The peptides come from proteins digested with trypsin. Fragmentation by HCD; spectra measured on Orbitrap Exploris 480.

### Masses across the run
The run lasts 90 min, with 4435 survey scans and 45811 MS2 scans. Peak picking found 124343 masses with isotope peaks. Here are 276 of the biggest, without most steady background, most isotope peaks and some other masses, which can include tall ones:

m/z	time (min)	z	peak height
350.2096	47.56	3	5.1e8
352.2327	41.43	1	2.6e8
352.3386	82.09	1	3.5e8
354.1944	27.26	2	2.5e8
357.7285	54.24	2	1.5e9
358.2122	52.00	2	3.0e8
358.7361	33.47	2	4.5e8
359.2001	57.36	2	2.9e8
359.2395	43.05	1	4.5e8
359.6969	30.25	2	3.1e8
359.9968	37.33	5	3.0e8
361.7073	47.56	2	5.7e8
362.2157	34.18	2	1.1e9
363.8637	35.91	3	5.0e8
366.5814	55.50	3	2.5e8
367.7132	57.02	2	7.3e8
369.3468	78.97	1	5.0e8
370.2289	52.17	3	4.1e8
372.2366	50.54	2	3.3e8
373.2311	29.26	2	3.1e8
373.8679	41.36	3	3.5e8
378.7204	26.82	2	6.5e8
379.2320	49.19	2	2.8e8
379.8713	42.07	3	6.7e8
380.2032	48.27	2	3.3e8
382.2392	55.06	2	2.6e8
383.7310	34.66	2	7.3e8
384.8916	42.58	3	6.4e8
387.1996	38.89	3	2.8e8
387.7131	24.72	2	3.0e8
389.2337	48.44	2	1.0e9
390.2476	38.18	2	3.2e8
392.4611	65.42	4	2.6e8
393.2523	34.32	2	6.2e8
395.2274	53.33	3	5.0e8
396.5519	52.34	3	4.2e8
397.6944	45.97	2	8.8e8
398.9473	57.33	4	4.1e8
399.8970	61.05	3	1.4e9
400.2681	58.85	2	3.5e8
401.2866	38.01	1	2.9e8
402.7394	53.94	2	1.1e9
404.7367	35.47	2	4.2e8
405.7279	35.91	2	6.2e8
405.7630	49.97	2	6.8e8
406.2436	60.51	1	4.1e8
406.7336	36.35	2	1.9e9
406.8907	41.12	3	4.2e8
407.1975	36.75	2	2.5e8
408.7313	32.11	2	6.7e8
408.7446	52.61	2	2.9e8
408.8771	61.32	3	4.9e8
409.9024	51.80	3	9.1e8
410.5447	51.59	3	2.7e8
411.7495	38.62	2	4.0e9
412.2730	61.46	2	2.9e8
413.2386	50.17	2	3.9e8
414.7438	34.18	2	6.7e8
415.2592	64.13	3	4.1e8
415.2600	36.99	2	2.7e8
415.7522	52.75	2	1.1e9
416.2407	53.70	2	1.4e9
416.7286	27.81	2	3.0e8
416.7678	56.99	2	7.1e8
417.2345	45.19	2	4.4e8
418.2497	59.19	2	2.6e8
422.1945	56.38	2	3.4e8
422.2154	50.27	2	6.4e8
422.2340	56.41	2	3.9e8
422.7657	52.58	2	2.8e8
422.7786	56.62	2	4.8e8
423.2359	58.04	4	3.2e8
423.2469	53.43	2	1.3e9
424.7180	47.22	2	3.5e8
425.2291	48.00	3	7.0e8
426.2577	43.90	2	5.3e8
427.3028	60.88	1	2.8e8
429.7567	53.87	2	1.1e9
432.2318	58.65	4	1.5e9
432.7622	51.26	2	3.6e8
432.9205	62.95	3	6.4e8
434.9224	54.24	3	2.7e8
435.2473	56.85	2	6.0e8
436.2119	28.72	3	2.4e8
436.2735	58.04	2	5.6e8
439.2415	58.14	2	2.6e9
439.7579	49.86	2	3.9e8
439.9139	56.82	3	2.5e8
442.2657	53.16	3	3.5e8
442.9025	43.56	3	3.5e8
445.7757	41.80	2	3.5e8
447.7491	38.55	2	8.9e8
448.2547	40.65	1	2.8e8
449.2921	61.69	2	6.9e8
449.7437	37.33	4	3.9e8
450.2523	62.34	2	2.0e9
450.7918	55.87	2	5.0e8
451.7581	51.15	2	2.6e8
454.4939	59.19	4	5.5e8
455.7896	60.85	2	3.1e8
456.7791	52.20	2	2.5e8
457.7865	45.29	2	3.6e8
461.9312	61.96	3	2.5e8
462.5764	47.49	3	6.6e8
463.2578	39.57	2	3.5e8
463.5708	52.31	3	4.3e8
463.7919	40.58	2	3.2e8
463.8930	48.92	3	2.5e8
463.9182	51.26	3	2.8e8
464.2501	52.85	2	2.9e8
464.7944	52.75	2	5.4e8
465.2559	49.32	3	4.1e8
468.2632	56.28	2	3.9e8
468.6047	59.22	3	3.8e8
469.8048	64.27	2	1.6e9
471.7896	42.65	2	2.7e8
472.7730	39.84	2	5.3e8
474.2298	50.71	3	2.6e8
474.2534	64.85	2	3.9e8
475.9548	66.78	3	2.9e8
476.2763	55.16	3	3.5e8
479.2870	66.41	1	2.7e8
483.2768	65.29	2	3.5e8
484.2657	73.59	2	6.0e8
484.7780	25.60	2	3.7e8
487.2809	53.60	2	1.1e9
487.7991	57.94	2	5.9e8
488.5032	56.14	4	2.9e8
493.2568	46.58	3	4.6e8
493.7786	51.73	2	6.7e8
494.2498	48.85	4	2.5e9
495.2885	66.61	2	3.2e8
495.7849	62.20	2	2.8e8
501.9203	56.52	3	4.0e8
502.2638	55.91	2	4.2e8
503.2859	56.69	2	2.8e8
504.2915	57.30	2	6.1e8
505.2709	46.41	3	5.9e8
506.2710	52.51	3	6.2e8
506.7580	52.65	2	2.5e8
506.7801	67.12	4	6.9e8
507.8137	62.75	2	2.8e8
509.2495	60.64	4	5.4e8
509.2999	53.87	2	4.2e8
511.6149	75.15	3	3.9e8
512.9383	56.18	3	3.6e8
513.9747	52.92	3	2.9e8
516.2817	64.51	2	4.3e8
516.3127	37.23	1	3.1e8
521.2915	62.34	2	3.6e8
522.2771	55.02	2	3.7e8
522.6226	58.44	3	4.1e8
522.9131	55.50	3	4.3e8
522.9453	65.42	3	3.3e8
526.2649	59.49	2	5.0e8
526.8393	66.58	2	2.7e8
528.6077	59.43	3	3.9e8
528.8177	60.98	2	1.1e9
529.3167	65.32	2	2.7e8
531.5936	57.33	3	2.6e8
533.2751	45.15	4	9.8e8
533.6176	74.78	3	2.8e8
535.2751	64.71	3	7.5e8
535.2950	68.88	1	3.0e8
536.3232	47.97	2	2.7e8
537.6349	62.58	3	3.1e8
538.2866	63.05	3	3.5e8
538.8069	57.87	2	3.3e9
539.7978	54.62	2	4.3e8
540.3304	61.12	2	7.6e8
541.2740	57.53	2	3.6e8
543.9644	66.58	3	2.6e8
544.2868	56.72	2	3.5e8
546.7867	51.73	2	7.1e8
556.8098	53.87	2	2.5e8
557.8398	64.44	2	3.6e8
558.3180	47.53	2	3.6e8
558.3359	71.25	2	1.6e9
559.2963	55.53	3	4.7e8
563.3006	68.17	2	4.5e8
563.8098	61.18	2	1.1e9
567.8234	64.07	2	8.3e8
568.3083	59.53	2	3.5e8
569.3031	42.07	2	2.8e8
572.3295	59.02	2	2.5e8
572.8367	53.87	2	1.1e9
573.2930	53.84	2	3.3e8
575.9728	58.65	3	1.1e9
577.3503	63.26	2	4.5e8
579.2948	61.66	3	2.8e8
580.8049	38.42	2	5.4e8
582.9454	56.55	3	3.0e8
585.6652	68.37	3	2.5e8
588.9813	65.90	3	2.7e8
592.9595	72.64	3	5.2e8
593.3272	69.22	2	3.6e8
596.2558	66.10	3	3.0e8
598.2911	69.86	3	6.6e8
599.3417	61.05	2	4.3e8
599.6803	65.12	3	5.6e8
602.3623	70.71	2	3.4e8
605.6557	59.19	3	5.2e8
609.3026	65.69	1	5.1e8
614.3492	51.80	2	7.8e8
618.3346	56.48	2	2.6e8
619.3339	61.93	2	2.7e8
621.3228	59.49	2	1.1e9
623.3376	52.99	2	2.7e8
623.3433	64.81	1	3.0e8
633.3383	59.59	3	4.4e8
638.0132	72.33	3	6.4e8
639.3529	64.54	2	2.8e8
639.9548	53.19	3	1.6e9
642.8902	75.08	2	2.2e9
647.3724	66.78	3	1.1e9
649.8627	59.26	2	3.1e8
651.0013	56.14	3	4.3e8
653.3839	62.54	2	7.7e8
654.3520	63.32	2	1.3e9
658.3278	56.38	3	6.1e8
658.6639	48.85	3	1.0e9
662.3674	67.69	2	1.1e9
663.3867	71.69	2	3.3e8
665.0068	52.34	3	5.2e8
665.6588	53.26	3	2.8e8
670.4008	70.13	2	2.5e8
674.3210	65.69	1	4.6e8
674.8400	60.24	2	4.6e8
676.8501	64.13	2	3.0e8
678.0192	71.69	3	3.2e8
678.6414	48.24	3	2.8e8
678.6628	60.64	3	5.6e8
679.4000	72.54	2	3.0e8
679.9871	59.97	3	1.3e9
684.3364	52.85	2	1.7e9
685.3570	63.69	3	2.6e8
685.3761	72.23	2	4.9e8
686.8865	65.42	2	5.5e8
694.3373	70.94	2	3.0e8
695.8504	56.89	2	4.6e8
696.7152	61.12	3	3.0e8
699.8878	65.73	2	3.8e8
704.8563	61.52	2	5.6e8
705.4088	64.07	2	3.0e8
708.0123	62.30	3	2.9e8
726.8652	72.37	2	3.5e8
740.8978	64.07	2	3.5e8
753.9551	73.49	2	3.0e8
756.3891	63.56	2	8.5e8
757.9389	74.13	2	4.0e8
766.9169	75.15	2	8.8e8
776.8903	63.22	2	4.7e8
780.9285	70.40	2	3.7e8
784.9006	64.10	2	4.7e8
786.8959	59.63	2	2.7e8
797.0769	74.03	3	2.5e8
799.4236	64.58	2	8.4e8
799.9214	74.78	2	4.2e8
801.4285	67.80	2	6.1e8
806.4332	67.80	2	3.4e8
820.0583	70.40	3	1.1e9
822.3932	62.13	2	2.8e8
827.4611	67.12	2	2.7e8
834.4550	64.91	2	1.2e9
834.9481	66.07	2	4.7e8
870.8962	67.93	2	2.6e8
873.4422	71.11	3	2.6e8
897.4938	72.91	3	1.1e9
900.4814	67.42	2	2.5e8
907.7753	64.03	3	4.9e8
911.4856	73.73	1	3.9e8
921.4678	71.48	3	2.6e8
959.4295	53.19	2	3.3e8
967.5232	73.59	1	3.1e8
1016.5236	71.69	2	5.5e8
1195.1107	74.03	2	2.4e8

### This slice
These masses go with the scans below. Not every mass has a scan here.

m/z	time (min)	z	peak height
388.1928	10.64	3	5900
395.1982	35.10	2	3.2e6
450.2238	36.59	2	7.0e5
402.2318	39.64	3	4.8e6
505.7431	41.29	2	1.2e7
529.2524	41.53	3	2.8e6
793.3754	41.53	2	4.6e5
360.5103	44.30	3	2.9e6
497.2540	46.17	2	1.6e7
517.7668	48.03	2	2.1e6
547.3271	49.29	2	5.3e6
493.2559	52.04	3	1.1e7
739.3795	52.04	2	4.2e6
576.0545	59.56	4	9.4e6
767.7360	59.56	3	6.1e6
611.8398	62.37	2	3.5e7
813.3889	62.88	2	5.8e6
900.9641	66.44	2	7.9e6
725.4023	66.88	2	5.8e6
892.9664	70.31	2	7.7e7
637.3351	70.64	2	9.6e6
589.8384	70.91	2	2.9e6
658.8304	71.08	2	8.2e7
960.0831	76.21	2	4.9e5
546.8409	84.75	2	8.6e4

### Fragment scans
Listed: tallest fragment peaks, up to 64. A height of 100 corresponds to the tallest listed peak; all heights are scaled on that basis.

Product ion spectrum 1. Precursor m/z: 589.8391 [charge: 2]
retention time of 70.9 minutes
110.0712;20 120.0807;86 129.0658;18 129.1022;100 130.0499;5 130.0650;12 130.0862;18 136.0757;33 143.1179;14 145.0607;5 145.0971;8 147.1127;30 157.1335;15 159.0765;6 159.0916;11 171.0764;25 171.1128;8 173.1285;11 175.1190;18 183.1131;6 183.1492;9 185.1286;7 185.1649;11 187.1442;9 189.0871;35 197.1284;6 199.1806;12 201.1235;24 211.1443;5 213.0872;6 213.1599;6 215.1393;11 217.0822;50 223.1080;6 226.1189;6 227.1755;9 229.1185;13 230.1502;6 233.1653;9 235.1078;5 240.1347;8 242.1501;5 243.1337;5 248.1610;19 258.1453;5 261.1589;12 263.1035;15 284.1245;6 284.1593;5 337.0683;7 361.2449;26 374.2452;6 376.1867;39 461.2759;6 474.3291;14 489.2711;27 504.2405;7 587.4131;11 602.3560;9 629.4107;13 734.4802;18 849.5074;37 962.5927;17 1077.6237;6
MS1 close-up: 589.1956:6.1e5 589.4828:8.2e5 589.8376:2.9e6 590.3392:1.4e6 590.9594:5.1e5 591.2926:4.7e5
Possible sequences:
  TDIDFLILTK (prob. 99%)
Ions assigned: 120.0807 imm(F); 129.1022 y1-H2O; 130.0862 y1-NH3; 147.1127 y1; 189.0871 a2; 217.0822 b2; 230.1502 y2-H2O; 248.1610 y2; 361.2449 y3; 374.2452 internal FLI; 376.1867 internal IDF; 474.3291 y4; 489.2711 internal IDFL; 587.4131 y5; 734.4802 y6; 849.5074 y7; 962.5927 y8; 1077.6237 y9

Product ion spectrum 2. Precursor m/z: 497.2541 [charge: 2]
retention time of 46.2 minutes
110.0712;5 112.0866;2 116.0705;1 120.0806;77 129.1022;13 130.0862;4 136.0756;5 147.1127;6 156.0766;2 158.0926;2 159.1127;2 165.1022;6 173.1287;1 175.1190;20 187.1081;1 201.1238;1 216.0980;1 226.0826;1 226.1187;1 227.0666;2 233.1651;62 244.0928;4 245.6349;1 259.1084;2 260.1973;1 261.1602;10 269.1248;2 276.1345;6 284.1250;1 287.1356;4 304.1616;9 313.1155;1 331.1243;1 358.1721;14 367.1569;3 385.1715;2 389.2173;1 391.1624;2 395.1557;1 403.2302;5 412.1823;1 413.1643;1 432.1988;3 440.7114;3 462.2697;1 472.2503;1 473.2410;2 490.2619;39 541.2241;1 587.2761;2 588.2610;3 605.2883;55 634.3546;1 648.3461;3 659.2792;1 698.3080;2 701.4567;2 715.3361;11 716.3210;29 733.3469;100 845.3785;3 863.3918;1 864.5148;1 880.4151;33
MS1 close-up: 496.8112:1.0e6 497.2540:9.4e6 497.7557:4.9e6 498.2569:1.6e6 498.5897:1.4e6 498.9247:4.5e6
Possible sequences:
  LFQDSVER (prob. 99%)
Ions assigned: 112.0866 imm(R-NH3); 120.0806 imm(F); 158.0926 y1-NH3; 159.1127 internal SV-CO; 175.1190 y1; 187.1081 internal SV; 216.0980 internal QD-CO; 233.1651 a2; 244.0928 internal QD; 245.6349 y4++; 261.1602 b2; 276.1345 internal FQ; 287.1356 y2-NH3; 304.1616 y2; 313.1155 internal QDS-H2O; 331.1243 internal QDS; 358.1721 y6-H2O++; 389.2173 b3; 391.1624 internal FQD; 403.2302 y3; 432.1988 y7-NH3++; 440.7114 y7++; 472.2503 y4-H2O; 490.2619 y4; 587.2761 y5-H2O; 588.2610 y5-NH3; 605.2883 y5; 715.3361 y6-H2O; 716.3210 y6-NH3; 733.3469 y6; 863.3918 y7-NH3; 880.4151 y7

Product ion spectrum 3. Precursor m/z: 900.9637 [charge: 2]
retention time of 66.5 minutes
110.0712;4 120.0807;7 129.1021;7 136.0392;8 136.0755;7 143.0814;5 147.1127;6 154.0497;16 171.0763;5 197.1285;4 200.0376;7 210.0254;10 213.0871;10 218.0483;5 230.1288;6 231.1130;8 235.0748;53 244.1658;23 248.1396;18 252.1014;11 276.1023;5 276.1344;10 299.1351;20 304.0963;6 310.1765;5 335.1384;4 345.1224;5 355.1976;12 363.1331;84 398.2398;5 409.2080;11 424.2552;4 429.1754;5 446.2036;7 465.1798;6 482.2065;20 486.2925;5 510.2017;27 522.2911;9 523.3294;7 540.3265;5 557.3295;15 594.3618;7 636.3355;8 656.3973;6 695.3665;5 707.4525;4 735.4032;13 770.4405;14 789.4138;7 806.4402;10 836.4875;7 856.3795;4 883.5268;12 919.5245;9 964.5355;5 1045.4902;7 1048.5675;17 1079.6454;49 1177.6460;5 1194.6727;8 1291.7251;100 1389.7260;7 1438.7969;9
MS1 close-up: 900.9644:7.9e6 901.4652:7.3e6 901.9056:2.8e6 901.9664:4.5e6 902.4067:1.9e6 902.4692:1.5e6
Possible sequences:
  SM(+15.99)QFPDPVINVAIEPK (prob. 99%)
Ions assigned: 120.0807 imm(F); 129.1021 y1-H2O; 147.1127 y1; 171.0763 b2-CH4SO; 197.1285 internal PV; 213.0871 internal PD; 235.0748 b2; 244.1658 y2; 248.1396 internal QF-CO; 276.1023 internal M(+15.99)Q; 276.1344 internal QF; 299.1351 b3-CH4SO; 335.1384 a3; 345.1224 b3-H2O; 355.1976 y3-H2O; 363.1331 b3; 398.2398 internal INVA; 409.2080 internal PDPV; 424.2552 internal PVIN; 446.2036 b4-CH4SO; 482.2065 a4; 486.2925 y4; 510.2017 b4; 522.2911 internal PDPVI; 540.3265 y10++; 557.3295 y5; 594.3618 internal PVINVA; 636.3355 internal PDPVIN; 656.3973 y6; 770.4405 y7; 883.5268 y8; 1079.6454 y10; 1177.6460 y11-NH3; 1194.6727 y11; 1291.7251 y12; 1438.7969 y13

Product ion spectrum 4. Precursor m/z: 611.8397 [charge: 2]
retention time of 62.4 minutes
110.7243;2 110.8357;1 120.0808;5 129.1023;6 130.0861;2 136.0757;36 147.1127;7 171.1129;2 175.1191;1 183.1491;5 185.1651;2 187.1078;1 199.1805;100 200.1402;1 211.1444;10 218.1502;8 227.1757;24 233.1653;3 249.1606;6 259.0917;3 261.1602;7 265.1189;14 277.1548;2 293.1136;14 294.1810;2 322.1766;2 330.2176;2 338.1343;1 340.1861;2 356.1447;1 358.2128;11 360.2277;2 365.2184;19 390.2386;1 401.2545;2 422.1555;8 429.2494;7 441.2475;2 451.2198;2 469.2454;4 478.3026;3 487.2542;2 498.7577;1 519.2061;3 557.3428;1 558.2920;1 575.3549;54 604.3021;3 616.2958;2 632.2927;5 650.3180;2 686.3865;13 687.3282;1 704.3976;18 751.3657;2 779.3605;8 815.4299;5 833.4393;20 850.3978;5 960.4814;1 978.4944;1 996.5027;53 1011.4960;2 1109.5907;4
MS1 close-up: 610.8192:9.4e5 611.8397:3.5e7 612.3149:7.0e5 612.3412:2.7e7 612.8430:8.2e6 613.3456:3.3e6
Possible sequences:
  LIYEEPLFAK (prob. 99%)
Ions assigned: 120.0808 imm(F); 129.1023 y1-H2O; 130.0861 y1-NH3; 136.0757 imm(Y); 147.1127 y1; 183.1491 internal PL-CO; 199.1805 a2; 200.1402 y2-H2O; 211.1444 internal PL; 218.1502 y2; 227.1757 b2; 233.1653 internal LF-CO; 249.1606 internal IY-CO; 259.0917 internal EE; 261.1602 internal LF; 265.1189 internal YE-CO; 277.1548 internal IY; 293.1136 internal YE; 322.1766 internal EPL-H2O; 338.1343 internal EEP-H2O; 340.1861 internal EPL; 356.1447 internal EEP; 358.2128 internal PLF; 365.2184 y3; 390.2386 b3; 422.1555 internal YEE; 429.2494 internal PLFA; 478.3026 y4; 487.2542 internal EPLF; 498.7577 y8++; 519.2061 internal YEEP; 575.3549 y5; 686.3865 y6-H2O; 704.3976 y6; 815.4299 y7-H2O; 833.4393 y7; 978.4944 y8-H2O; 996.5027 y8; 1109.5907 y9

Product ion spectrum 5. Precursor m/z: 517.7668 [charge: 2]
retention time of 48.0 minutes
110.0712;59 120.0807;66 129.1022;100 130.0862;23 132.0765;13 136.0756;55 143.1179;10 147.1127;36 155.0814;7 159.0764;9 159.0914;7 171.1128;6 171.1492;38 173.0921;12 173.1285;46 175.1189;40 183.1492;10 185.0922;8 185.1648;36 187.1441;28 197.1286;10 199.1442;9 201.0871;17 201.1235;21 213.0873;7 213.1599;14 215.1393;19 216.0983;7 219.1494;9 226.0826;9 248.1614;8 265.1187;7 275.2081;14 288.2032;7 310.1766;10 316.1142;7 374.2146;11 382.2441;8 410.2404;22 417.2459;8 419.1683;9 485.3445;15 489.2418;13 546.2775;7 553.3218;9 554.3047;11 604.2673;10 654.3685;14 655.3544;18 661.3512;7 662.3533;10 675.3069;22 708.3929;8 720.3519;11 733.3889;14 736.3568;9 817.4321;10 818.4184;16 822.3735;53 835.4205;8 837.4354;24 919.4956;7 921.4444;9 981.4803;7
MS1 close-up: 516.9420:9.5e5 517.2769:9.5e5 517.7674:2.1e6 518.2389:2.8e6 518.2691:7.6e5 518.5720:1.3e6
Possible sequences:
  IVFADDQAR (prob. 98%)
Ions assigned: 120.0807 imm(F); 175.1189 y1; 185.1648 a2; 213.1599 b2; 374.2146 y3; 489.2418 y4; 604.2673 y5; 675.3069 y6; 822.3735 y7; 921.4444 y8

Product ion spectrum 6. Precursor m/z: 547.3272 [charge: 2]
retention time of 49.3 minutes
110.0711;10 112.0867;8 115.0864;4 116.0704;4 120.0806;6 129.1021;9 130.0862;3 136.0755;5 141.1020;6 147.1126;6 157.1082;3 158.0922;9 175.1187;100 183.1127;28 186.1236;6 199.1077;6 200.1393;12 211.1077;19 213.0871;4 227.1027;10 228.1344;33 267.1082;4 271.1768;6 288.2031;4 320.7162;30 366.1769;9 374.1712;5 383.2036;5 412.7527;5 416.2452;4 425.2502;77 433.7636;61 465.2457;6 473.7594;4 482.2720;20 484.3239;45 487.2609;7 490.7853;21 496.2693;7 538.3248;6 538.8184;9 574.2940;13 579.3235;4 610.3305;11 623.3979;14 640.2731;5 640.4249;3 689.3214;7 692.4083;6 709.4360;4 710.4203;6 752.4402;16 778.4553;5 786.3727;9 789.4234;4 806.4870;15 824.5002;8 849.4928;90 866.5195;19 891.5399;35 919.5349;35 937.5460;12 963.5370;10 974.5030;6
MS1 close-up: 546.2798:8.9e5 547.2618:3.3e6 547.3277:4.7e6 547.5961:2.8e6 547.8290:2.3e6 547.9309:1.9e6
Possible sequences:
  LNPERPVLR (prob. 99%)
Ions assigned: 112.0867 imm(R-NH3); 157.1082 y1-H2O; 158.0922 y1-NH3; 175.1187 y1; 199.1077 internal PE-CO; 200.1393 a2; 211.1077 b2-NH3; 227.1027 internal PE; 228.1344 b2; 271.1768 y2-NH3; 288.2031 y2; 320.7162 y5++; 383.2036 internal PER; 425.2502 y7-NH3++; 433.7636 y7++; 482.2720 y8-NH3++; 484.3239 y4; 490.7853 y8++; 538.3248 parent-H2O++; 538.8184 parent-NH3++; 579.3235 internal PERPV; 610.3305 b5; 623.3979 y5-NH3; 640.4249 y5; 692.4083 internal PERPVL; 752.4402 y6-NH3; 789.4234 b7-NH3; 849.4928 y7-NH3; 866.5195 y7; 891.5399 a8; 919.5349 b8; 963.5370 y8-NH3

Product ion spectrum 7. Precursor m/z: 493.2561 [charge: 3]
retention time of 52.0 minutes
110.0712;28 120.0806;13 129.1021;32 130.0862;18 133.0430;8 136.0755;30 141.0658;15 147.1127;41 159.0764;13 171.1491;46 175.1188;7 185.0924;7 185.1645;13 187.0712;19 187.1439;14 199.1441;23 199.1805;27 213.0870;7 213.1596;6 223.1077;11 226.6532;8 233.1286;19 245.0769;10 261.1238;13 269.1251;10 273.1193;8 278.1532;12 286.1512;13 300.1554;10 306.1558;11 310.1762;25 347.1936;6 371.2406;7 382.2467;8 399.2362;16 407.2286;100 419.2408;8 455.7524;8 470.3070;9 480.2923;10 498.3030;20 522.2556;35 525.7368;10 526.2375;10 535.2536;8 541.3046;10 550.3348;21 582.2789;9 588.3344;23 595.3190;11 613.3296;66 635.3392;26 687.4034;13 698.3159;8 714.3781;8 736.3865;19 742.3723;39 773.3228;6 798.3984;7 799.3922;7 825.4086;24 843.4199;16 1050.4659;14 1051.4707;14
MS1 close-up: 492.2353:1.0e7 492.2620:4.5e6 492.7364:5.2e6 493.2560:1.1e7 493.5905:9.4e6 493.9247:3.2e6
Possible sequences:
  ERLVDETIDPYK (prob. 99%)
Ions assigned: 129.1021 y1-H2O; 130.0862 y1-NH3; 136.0755 imm(Y); 147.1127 y1; 185.0924 internal DP-CO; 185.1645 internal LV-CO; 213.0870 internal DP; 213.1596 internal LV; 233.1286 internal PY-CO; 245.0769 internal DE; 261.1238 internal PY; 269.1251 b2-NH3; 286.1512 b2; 310.1762 y2; 371.2406 a3; 399.2362 b3; 407.2286 y3; 470.3070 a4; 480.2923 b4-H2O; 498.3030 b4; 522.2556 y4; 595.3190 b5-H2O; 613.3296 b5; 635.3392 y5; 714.3781 a6; 736.3865 y6; 742.3723 b6; 825.4086 b7-H2O; 843.4199 b7

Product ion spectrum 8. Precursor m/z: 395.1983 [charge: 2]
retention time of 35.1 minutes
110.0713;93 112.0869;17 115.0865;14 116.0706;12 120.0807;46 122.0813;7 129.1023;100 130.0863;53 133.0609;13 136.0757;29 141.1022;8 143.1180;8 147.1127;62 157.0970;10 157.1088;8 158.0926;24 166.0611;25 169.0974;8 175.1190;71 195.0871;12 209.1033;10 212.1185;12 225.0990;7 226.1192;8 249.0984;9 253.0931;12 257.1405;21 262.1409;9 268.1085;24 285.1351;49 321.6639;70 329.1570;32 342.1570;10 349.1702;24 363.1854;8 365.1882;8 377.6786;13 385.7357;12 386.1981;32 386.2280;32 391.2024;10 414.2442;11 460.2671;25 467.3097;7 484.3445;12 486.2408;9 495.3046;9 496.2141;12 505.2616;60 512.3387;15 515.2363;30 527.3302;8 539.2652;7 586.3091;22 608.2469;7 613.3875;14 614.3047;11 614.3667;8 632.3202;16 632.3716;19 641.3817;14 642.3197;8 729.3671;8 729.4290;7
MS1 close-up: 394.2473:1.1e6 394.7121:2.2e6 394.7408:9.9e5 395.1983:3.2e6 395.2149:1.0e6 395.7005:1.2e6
Possible sequences:
  FHGVSDK (prob. 99%)
Ions assigned: 110.0713 imm(H); 120.0807 imm(F); 129.1023 y1-H2O; 130.0863 y1-NH3; 147.1127 y1; 257.1405 a2; 262.1409 y2; 285.1351 b2; 321.6639 y6++; 342.1570 b3; 349.1702 y3; 505.2616 y5; 642.3197 y6

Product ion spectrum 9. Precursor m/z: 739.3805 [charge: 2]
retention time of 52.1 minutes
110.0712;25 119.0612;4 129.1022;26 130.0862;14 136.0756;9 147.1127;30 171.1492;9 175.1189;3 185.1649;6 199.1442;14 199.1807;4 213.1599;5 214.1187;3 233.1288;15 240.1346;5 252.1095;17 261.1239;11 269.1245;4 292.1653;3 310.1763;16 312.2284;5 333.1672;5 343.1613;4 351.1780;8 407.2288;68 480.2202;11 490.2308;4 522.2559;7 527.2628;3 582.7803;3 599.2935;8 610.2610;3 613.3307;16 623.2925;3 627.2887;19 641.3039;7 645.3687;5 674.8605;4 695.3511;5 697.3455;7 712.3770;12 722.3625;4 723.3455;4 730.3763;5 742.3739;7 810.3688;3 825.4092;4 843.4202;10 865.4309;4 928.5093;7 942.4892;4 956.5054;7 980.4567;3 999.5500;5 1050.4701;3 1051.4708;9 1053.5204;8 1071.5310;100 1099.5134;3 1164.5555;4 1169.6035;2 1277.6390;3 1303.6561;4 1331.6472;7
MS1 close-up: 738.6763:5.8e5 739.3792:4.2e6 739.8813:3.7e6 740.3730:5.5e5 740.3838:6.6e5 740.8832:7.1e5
The same neutral mass as scan 7, at another charge and at about the same time. The peaks in common include that scan's b5, b6, b7, y1, y2, y3 and y4.
Possible sequences:
  ERLVDETIDPYK (prob. 99%)
Ions assigned: 129.1022 y1-H2O; 130.0862 y1-NH3; 136.0756 imm(Y); 147.1127 y1; 185.1649 internal LV-CO; 213.1599 internal LV; 233.1288 internal PY-CO; 261.1239 internal PY; 269.1245 b2-NH3; 292.1653 y2-H2O; 310.1763 y2; 407.2288 y3; 522.2559 y4; 527.2628 b9-H2O++; 613.3307 b5; 674.8605 y11++; 730.3763 parent-H2O++; 742.3739 b6; 825.4092 b7-H2O; 843.4202 b7; 865.4309 y7; 928.5093 a8; 956.5054 b8; 980.4567 y8; 1053.5204 b9-H2O; 1071.5310 b9; 1303.6561 a11; 1331.6472 b11

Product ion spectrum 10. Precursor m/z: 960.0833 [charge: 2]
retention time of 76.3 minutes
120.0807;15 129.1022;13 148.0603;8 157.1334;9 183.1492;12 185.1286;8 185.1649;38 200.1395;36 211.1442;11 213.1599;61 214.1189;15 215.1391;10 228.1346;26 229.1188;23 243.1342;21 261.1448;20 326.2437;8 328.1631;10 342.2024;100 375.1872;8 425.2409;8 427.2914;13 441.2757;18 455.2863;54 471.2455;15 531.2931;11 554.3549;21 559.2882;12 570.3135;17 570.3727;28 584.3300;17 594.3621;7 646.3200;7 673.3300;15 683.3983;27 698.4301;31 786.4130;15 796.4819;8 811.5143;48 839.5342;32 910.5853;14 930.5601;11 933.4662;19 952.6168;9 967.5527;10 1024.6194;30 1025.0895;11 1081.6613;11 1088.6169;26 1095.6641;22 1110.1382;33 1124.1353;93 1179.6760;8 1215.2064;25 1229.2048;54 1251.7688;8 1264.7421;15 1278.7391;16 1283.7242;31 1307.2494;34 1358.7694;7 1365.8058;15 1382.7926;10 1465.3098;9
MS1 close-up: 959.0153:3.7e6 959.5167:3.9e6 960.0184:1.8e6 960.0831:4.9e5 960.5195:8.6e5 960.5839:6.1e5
Possible sequences:
  VLIEVNGLEIPLAQALVK (prob. 90%)
Ions assigned: 129.1022 y1-H2O; 185.1649 a2; 213.1599 b2; 326.2437 b3; 342.2024 internal IEV; 427.2914 a4; 455.2863 b4; 554.3549 b5; 594.3621 internal PLAQAL; 839.5342 y8; 952.6168 y9; 967.5527 b9; 1081.6613 y10; 1251.7688 y12; 1365.8058 y13

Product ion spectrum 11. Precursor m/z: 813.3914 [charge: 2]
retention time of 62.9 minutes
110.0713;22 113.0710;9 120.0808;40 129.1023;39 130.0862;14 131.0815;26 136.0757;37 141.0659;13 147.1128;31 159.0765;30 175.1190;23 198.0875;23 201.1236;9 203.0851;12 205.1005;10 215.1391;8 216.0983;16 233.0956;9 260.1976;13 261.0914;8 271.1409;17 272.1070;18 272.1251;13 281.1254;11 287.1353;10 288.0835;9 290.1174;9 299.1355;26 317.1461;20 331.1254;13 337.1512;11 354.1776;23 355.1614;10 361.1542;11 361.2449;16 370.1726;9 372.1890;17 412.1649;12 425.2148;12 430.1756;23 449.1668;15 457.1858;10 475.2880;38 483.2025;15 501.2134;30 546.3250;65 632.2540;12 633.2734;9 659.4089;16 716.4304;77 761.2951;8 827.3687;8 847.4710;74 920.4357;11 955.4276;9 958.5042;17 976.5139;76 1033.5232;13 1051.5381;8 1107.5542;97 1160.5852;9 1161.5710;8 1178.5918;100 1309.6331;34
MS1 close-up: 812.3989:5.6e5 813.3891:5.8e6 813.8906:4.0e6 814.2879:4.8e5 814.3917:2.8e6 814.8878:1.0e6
Possible sequences:
  GTGTMAMEMGIANTLK (prob. 99%)
Ions assigned: 129.1023 y1-H2O; 130.0862 y1-NH3; 131.0815 a2; 141.0659 b2-H2O; 147.1128 y1; 159.0765 b2; 198.0875 b3-H2O; 203.0851 internal MA; 205.1005 internal TM-CO; 215.1391 internal TL; 216.0983 b3; 233.0956 internal TM; 260.1976 y2; 261.0914 internal ME; 272.1070 internal GTM-H2O; 287.1353 internal ANT; 290.1174 internal GTM; 299.1355 b4-H2O; 317.1461 b4; 361.1542 internal GTMA; 361.2449 y3; 430.1756 b5-H2O; 475.2880 y4; 501.2134 b6-H2O; 546.3250 y5; 632.2540 b7-H2O; 659.4089 y6; 716.4304 y7; 761.2951 b8-H2O; 847.4710 y8; 958.5042 y9-H2O; 976.5139 y9; 1107.5542 y10; 1160.5852 y11-H2O; 1161.5710 y11-NH3; 1178.5918 y11; 1309.6331 y12

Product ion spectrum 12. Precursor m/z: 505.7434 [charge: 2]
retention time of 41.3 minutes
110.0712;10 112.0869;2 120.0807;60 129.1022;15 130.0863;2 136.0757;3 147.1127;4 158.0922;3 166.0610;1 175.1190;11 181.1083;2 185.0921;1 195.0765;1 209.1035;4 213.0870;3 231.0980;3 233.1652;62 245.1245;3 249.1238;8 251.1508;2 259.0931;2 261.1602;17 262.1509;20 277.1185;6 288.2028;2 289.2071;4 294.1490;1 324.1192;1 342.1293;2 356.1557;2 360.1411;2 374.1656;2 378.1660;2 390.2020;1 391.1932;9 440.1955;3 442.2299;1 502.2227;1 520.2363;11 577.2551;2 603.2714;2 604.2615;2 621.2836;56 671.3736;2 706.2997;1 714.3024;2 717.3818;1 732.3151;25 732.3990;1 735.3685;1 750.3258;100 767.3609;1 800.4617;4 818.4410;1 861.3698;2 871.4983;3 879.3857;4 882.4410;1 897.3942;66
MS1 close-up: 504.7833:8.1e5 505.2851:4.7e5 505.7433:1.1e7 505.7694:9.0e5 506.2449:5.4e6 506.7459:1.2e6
Possible sequences:
  IFETEESR (prob. 99%)
Ions assigned: 112.0869 imm(R-NH3); 120.0807 imm(F); 158.0922 y1-NH3; 175.1190 y1; 213.0870 internal ET-H2O; 231.0980 internal ET; 233.1652 a2; 245.1245 y2-NH3; 249.1238 internal FE-CO; 259.0931 internal EE; 261.1602 b2; 262.1509 y2; 277.1185 internal FE; 342.1293 internal ETE-H2O; 360.1411 internal ETE; 374.1656 y3-NH3; 378.1660 internal FET; 390.2020 b3; 391.1932 y3; 440.1955 y7-H2O++; 502.2227 y4-H2O; 520.2363 y4; 603.2714 y5-H2O; 604.2615 y5-NH3; 621.2836 y5; 732.3151 y6-H2O; 750.3258 y6; 879.3857 y7-H2O; 897.3942 y7

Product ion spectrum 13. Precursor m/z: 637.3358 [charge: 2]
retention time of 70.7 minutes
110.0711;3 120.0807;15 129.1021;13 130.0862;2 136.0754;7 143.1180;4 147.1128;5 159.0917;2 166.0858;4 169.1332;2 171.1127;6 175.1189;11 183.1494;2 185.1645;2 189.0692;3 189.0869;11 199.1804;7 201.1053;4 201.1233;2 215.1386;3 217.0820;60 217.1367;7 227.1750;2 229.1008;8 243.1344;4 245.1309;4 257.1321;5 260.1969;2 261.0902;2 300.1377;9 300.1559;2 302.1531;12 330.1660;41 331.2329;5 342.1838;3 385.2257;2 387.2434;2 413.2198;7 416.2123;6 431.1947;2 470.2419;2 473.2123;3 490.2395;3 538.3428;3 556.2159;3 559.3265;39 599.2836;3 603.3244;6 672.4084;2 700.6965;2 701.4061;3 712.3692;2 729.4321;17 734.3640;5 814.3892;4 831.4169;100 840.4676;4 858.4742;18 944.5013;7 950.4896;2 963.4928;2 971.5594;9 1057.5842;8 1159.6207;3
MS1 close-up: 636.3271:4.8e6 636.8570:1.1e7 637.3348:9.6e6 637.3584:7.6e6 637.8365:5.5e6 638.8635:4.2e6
Possible sequences:
  SELIPMIWER (prob. 99%)
Ions assigned: 159.0917 imm(W); 175.1189 y1; 189.0869 a2; 199.1804 internal LI-CO; 201.1053 internal PM-CO; 215.1386 internal EL-CO; 217.0820 b2; 217.1367 internal MI-CO; 227.1750 internal LI; 229.1008 internal PM; 243.1344 internal EL; 245.1309 internal MI; 330.1660 b3; 342.1838 internal IPM; 416.2123 y6++; 473.2123 y3-NH3; 490.2395 y3; 603.3244 y4; 734.3640 y5; 814.3892 y6-NH3; 831.4169 y6; 944.5013 y7; 1057.5842 y8
Apparently also in the isolation window: LGMLEGIPMALK (2+, m/z 636.86): 147.1128 y1; 171.1127 b2; 260.1969 y2; 302.1531 b3; 331.2329 y3; 559.3265 y5; 672.4084 y6; 729.4321 y7; 858.4742 y8; 971.5594 y9; 1159.6207 y11

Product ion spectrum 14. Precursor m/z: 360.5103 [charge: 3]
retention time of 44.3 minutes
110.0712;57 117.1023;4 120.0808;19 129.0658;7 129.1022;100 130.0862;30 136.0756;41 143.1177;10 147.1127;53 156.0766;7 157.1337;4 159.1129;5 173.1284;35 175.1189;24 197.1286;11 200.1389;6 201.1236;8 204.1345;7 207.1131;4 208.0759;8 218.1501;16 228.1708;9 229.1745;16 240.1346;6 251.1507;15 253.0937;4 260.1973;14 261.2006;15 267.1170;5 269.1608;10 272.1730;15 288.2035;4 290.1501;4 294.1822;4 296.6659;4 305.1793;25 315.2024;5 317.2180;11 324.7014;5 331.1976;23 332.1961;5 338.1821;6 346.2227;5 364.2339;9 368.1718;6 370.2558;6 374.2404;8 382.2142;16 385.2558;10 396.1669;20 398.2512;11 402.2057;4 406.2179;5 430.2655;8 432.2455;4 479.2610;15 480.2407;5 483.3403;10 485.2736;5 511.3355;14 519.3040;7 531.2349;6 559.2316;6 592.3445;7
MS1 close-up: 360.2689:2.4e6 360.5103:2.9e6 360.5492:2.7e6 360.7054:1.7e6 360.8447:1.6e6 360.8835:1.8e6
Possible sequences:
  EFHYEGGIK (prob. 98%)
Ions assigned: 110.0712 imm(H); 120.0808 imm(F); 129.1022 y1-H2O; 130.0862 y1-NH3; 136.0756 imm(Y); 147.1127 y1; 159.1129 y3++; 260.1973 y2; 317.2180 y3; 374.2404 y4; 396.1669 b3-H2O; 402.2057 y7++; 485.2736 y5-H2O; 559.2316 b4-H2O

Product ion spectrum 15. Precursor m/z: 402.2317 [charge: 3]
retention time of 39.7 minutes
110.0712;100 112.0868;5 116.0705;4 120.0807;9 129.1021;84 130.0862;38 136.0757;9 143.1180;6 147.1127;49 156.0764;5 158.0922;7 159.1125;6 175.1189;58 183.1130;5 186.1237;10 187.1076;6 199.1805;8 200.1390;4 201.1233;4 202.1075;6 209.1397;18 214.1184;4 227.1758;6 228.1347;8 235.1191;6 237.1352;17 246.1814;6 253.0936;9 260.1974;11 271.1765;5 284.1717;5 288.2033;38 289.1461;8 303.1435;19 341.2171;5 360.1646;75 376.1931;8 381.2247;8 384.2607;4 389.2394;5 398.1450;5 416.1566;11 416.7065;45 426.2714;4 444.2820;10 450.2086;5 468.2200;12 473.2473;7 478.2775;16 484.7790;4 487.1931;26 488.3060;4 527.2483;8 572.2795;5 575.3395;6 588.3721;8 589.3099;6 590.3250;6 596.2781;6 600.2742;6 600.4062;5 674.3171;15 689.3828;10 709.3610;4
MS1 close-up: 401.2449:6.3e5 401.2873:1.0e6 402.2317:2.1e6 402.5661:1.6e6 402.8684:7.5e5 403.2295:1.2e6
Possible sequences:
  HVSSGHNLLIK (prob. 99%)
Ions assigned: 110.0712 imm(H); 129.1021 y1-H2O; 130.0862 y1-NH3; 147.1127 y1; 159.1125 internal VS-CO; 187.1076 internal VS; 199.1805 internal LL-CO; 200.1390 internal NL-CO; 209.1397 a2; 227.1758 internal LL; 228.1347 internal NL; 237.1352 b2; 260.1974 y2; 303.1435 b6++; 341.2171 internal NLL; 360.1646 b7++; 416.7065 b8++; 450.2086 b5-H2O; 468.2200 b5; 473.2473 b9++; 478.2775 internal HNLL; 484.7790 y9++; 600.4062 y5

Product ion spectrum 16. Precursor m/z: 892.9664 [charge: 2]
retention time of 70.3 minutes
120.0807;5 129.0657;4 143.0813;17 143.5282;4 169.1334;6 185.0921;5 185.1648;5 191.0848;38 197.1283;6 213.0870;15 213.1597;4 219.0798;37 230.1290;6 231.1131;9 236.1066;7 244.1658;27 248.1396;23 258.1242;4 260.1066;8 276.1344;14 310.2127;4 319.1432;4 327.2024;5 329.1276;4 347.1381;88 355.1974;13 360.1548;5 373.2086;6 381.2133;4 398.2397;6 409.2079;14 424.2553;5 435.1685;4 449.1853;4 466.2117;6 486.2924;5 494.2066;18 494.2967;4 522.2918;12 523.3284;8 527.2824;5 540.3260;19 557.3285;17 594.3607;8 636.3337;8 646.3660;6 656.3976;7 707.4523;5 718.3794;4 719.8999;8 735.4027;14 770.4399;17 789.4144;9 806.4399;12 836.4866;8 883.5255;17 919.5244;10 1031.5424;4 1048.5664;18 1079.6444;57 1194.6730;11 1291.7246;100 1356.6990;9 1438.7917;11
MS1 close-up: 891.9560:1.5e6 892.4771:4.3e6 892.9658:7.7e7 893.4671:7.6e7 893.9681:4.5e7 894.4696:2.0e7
Compared with scan 3, the neutral mass is about 15.99 Da lighter. Shared peaks include that scan's y6, y7, y8, y10, y10++, y11, y12 and y13. Moved by the same mass: scan 3's b2 to 219.0798, b3 to 347.1381, b4 to 494.2066.
Possible sequences:
  SMQFPDPVINVAIEPK (prob. 99%)
Ions assigned: 120.0807 imm(F); 169.1334 internal PV-CO; 185.0921 internal PD-CO; 185.1648 internal VI-CO; 191.0848 a2; 197.1283 internal PV; 213.0870 internal PD; 213.1597 internal VI; 219.0798 b2; 244.1658 y2; 248.1396 internal QF-CO; 260.1066 internal MQ; 276.1344 internal QF; 310.2127 internal PVI; 319.1432 a3; 327.2024 internal VIN; 329.1276 b3-H2O; 347.1381 b3; 355.1974 y3-H2O; 360.1548 internal FPD; 373.2086 y3; 398.2397 internal INVA; 409.2079 internal PDPV; 424.2553 internal PVIN; 466.2117 a4; 486.2924 y4; 494.2066 b4; 522.2918 internal PDPVI; 540.3260 y10++; 557.3285 y5; 594.3607 internal PVINVA; 636.3337 internal PDPVIN; 646.3660 y12++; 656.3976 y6; 719.8999 y13++; 770.4399 y7; 883.5255 y8; 1079.6444 y10; 1194.6730 y11; 1291.7246 y12; 1438.7917 y13

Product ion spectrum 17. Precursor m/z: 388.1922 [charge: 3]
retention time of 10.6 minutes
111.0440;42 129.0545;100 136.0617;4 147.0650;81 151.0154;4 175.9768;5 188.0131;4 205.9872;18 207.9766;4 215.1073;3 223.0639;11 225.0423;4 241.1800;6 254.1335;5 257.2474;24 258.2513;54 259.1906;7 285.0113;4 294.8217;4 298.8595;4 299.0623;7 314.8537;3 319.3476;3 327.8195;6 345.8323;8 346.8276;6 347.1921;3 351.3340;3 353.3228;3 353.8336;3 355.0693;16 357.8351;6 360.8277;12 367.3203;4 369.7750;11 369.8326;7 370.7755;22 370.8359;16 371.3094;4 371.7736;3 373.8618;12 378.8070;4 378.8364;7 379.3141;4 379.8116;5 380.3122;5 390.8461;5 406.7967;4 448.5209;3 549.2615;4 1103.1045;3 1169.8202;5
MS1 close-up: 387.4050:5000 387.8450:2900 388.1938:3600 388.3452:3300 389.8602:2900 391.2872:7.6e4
Possible sequences: unknown

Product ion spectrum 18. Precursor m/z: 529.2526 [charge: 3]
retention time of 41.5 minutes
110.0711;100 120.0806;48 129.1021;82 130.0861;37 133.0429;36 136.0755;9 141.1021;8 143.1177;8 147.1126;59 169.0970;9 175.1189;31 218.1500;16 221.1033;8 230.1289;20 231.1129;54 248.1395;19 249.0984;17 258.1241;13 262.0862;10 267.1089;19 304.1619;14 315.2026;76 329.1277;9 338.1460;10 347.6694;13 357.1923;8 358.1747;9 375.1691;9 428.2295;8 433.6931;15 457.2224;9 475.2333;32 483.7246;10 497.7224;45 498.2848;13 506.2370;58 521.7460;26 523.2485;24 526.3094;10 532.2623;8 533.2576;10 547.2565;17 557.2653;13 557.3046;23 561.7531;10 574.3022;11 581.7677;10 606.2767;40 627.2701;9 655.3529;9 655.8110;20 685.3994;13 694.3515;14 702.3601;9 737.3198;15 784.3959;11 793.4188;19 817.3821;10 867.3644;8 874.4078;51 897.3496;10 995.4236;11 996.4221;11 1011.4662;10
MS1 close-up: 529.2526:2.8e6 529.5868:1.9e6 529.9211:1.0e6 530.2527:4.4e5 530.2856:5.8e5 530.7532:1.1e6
Possible sequences:
  QFVAEHGDQVC(+57.02)PAK (prob. 99%)
Ions assigned: 110.0711 imm(H); 120.0806 imm(F); 129.1021 y1-H2O; 130.0861 y1-NH3; 133.0429 imm(C(cam)); 141.1021 internal PA-CO; 147.1126 y1; 169.0970 internal PA; 218.1500 y2; 248.1395 a2; 249.0984 internal EH-H2O; 258.1241 b2-H2O; 267.1089 internal EH; 315.2026 y3; 329.1277 internal C(+57.02)PA; 338.1460 internal AEH; 347.6694 b6-H2O++; 357.1923 b3-H2O; 358.1747 b3-NH3; 428.2295 b4-H2O; 433.6931 b8-H2O++; 457.2224 y4-H2O; 475.2333 y4; 497.7224 b9-H2O++; 506.2370 y9++; 523.2485 parent-H2O+++; 547.2565 b10-H2O++; 561.7531 y10-H2O++; 574.3022 y5; 606.2767 y11++; 627.2701 b11-H2O++; 655.8110 y12++; 702.3601 y6; 817.3821 y7; 867.3644 b8-NH3; 874.4078 y8; 995.4236 b9-NH3; 996.4221 b9-NH3 iso1; 1011.4662 y9

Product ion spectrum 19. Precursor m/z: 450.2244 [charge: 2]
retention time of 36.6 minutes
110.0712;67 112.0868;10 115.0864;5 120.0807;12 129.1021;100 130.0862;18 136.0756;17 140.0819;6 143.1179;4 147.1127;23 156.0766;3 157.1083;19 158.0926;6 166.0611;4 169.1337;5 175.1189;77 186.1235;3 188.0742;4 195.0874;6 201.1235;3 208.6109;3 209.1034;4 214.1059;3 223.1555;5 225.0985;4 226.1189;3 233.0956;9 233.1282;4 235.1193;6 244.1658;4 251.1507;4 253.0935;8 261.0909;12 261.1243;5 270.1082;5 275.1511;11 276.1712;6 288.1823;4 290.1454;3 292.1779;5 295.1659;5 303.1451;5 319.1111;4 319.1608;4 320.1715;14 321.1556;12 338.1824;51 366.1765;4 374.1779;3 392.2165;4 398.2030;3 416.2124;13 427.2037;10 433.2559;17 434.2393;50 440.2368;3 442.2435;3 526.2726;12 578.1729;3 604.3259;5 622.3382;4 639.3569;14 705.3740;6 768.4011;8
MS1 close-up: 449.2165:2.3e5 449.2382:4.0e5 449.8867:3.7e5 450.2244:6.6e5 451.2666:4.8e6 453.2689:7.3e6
Possible sequences:
  MEIVHDR (prob. 99%)
Ions assigned: 110.0712 imm(H); 112.0868 imm(R-NH3); 157.1083 y1-H2O; 158.0926 y1-NH3; 175.1189 y1; 233.0956 a2; 261.0909 b2; 290.1454 y2; 374.1779 b3; 427.2037 y3; 526.2726 y4; 639.3569 y5; 768.4011 y6

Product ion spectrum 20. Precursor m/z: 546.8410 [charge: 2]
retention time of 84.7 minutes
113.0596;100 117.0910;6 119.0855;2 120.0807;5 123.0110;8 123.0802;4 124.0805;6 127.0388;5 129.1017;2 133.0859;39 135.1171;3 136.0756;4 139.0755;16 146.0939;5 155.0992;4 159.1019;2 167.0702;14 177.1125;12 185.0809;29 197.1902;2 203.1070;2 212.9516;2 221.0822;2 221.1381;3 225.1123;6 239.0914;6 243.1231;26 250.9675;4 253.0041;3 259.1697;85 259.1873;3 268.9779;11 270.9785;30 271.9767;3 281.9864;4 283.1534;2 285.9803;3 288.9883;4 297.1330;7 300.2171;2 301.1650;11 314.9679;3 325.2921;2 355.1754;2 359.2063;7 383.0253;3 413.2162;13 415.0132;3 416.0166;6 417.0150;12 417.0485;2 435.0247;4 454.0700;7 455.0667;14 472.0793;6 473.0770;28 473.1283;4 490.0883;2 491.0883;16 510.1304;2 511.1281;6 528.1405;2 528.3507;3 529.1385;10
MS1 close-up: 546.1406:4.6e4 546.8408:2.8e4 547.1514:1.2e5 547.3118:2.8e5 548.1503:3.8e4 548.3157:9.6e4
Possible sequences: unknown

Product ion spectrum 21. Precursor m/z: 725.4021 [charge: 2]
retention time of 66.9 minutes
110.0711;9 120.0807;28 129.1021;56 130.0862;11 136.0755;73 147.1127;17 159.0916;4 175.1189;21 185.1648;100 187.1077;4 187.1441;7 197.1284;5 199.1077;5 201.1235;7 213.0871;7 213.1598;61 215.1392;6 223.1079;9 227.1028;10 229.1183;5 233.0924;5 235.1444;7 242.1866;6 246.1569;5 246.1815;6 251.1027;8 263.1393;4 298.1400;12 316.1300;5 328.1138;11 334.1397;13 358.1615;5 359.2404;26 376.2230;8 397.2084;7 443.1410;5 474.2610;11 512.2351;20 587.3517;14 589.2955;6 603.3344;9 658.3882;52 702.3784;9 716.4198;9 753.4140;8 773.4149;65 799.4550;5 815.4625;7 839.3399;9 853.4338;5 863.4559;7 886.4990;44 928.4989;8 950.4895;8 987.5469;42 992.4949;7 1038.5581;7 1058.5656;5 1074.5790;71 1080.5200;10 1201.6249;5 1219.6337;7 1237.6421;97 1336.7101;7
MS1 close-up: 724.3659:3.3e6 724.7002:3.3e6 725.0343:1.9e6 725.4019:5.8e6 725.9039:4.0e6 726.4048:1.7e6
Possible sequences:
  IVYSTLDALDLAR (prob. 99%)
Ions assigned: 136.0755 imm(Y); 175.1189 y1; 185.1648 a2; 187.1441 internal TL-CO; 197.1284 internal TL-H2O; 201.1235 internal LD-CO; 213.1598 b2; 215.1392 internal TL; 223.1079 internal YS-CO; 229.1183 internal LD; 233.0924 internal YS-H2O; 235.1444 internal VY-CO; 246.1569 y2; 251.1027 internal YS; 263.1393 internal VY; 359.2404 y3; 376.2230 b3; 587.3517 y5; 658.3882 y6; 773.4149 y7; 863.4559 b8; 886.4990 y8; 987.5469 y9; 1074.5790 y10; 1219.6337 y11-H2O; 1237.6421 y11; 1336.7101 y12
Apparently also in the isolation window: IKPEAVDPDDVEM(+15.99)LEDLVK (3+, m/z 724.36): 147.1127 y1; 242.1866 b2; 246.1815 y2; 603.3344 y5; 716.4198 y6; 753.4140 b7; 992.4949 y8; 1080.5200 b10

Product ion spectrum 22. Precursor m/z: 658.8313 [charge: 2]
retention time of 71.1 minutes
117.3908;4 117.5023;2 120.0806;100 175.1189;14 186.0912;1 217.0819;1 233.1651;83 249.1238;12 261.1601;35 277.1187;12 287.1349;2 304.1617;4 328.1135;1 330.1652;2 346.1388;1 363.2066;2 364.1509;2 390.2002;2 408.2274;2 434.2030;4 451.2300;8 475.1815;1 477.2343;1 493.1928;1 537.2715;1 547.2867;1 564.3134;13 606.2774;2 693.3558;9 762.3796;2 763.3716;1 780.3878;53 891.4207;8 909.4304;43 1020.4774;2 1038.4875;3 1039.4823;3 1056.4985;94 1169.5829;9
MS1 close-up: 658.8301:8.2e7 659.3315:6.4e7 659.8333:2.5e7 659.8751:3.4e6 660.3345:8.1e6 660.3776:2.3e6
Possible sequences:
  FLFESELFER (prob. 99%)
Ions assigned: 120.0806 imm(F); 175.1189 y1; 217.0819 internal ES; 233.1651 a2; 249.1238 internal FE-CO; 261.1601 b2; 277.1187 internal FE; 287.1349 y2-NH3; 304.1617 y2; 330.1652 internal SEL; 346.1388 internal FES-H2O; 364.1509 internal FES; 390.2002 internal LFE; 408.2274 b3; 434.2030 y3-NH3; 451.2300 y3; 477.2343 internal LFES; 493.1928 internal FESE; 537.2715 b4; 547.2867 y4-NH3; 564.3134 y4; 693.3558 y5; 762.3796 y6-H2O; 780.3878 y6; 891.4207 y7-H2O; 909.4304 y7; 1038.4875 y8-H2O; 1039.4823 y8-H2O iso1; 1056.4985 y8; 1169.5829 y9

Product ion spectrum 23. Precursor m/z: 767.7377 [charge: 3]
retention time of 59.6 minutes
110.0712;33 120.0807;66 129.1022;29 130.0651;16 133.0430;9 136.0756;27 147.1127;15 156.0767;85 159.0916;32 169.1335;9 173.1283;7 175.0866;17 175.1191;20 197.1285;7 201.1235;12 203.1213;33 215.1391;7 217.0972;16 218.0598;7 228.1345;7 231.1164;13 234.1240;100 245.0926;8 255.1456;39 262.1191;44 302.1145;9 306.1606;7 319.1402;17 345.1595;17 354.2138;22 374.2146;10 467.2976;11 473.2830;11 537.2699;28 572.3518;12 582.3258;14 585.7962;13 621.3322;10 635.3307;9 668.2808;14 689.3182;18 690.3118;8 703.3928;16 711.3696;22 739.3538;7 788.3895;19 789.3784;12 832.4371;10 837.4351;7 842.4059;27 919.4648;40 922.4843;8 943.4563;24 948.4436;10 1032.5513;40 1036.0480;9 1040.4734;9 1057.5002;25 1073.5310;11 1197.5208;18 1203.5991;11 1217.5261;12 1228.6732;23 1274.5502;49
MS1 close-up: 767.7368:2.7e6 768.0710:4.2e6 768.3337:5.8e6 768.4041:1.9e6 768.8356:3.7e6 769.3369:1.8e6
Possible sequences:
  MVNIAVHGHNPVLSEMVVGAAR (prob. 99%)
Ions assigned: 110.0712 imm(H); 175.1191 y1; 203.1213 a2; 228.1345 internal VGA; 231.1164 b2; 345.1595 b3; 374.2146 y4; 473.2830 y5; 537.2699 b10++; 572.3518 y6; 585.7962 b11++; 635.3307 b12++; 703.3928 y7; 832.4371 y8; 837.4351 y16++; 919.4648 y9; 922.4843 y18++; 1032.5513 y10; 1036.0480 y20++; 1073.5310 b10; 1228.6732 y12

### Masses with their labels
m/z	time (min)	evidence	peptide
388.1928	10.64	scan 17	not assigned
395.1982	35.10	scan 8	FHGVSDK
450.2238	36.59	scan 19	MEIVHDR
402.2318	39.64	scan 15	HVSSGHNLLIK
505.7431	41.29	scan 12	IFETEESR
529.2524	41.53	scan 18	QFVAEHGDQVC(+57.02)PAK
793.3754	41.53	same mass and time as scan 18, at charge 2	QFVAEHGDQVC(+57.02)PAK
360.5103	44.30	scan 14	EFHYEGGIK
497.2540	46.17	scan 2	LFQDSVER
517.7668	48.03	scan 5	IVFADDQAR
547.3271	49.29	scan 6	LNPERPVLR
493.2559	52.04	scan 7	ERLVDETIDPYK
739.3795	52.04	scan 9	ERLVDETIDPYK
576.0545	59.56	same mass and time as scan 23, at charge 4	MVNIAVHGHNPVLSEMVVGAAR
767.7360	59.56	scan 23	MVNIAVHGHNPVLSEMVVGAAR
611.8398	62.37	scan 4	LIYEEPLFAK
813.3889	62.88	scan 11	GTGTMAMEMGIANTLK
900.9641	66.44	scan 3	SM(+15.99)QFPDPVINVAIEPK
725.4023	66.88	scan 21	IVYSTLDALDLAR
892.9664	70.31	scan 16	SMQFPDPVINVAIEPK
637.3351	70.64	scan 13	SELIPMIWER
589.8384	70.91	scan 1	TDIDFLILTK
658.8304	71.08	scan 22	FLFESELFER
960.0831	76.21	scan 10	VLIEVNGLEIPLAQALVK
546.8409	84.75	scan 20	not assigned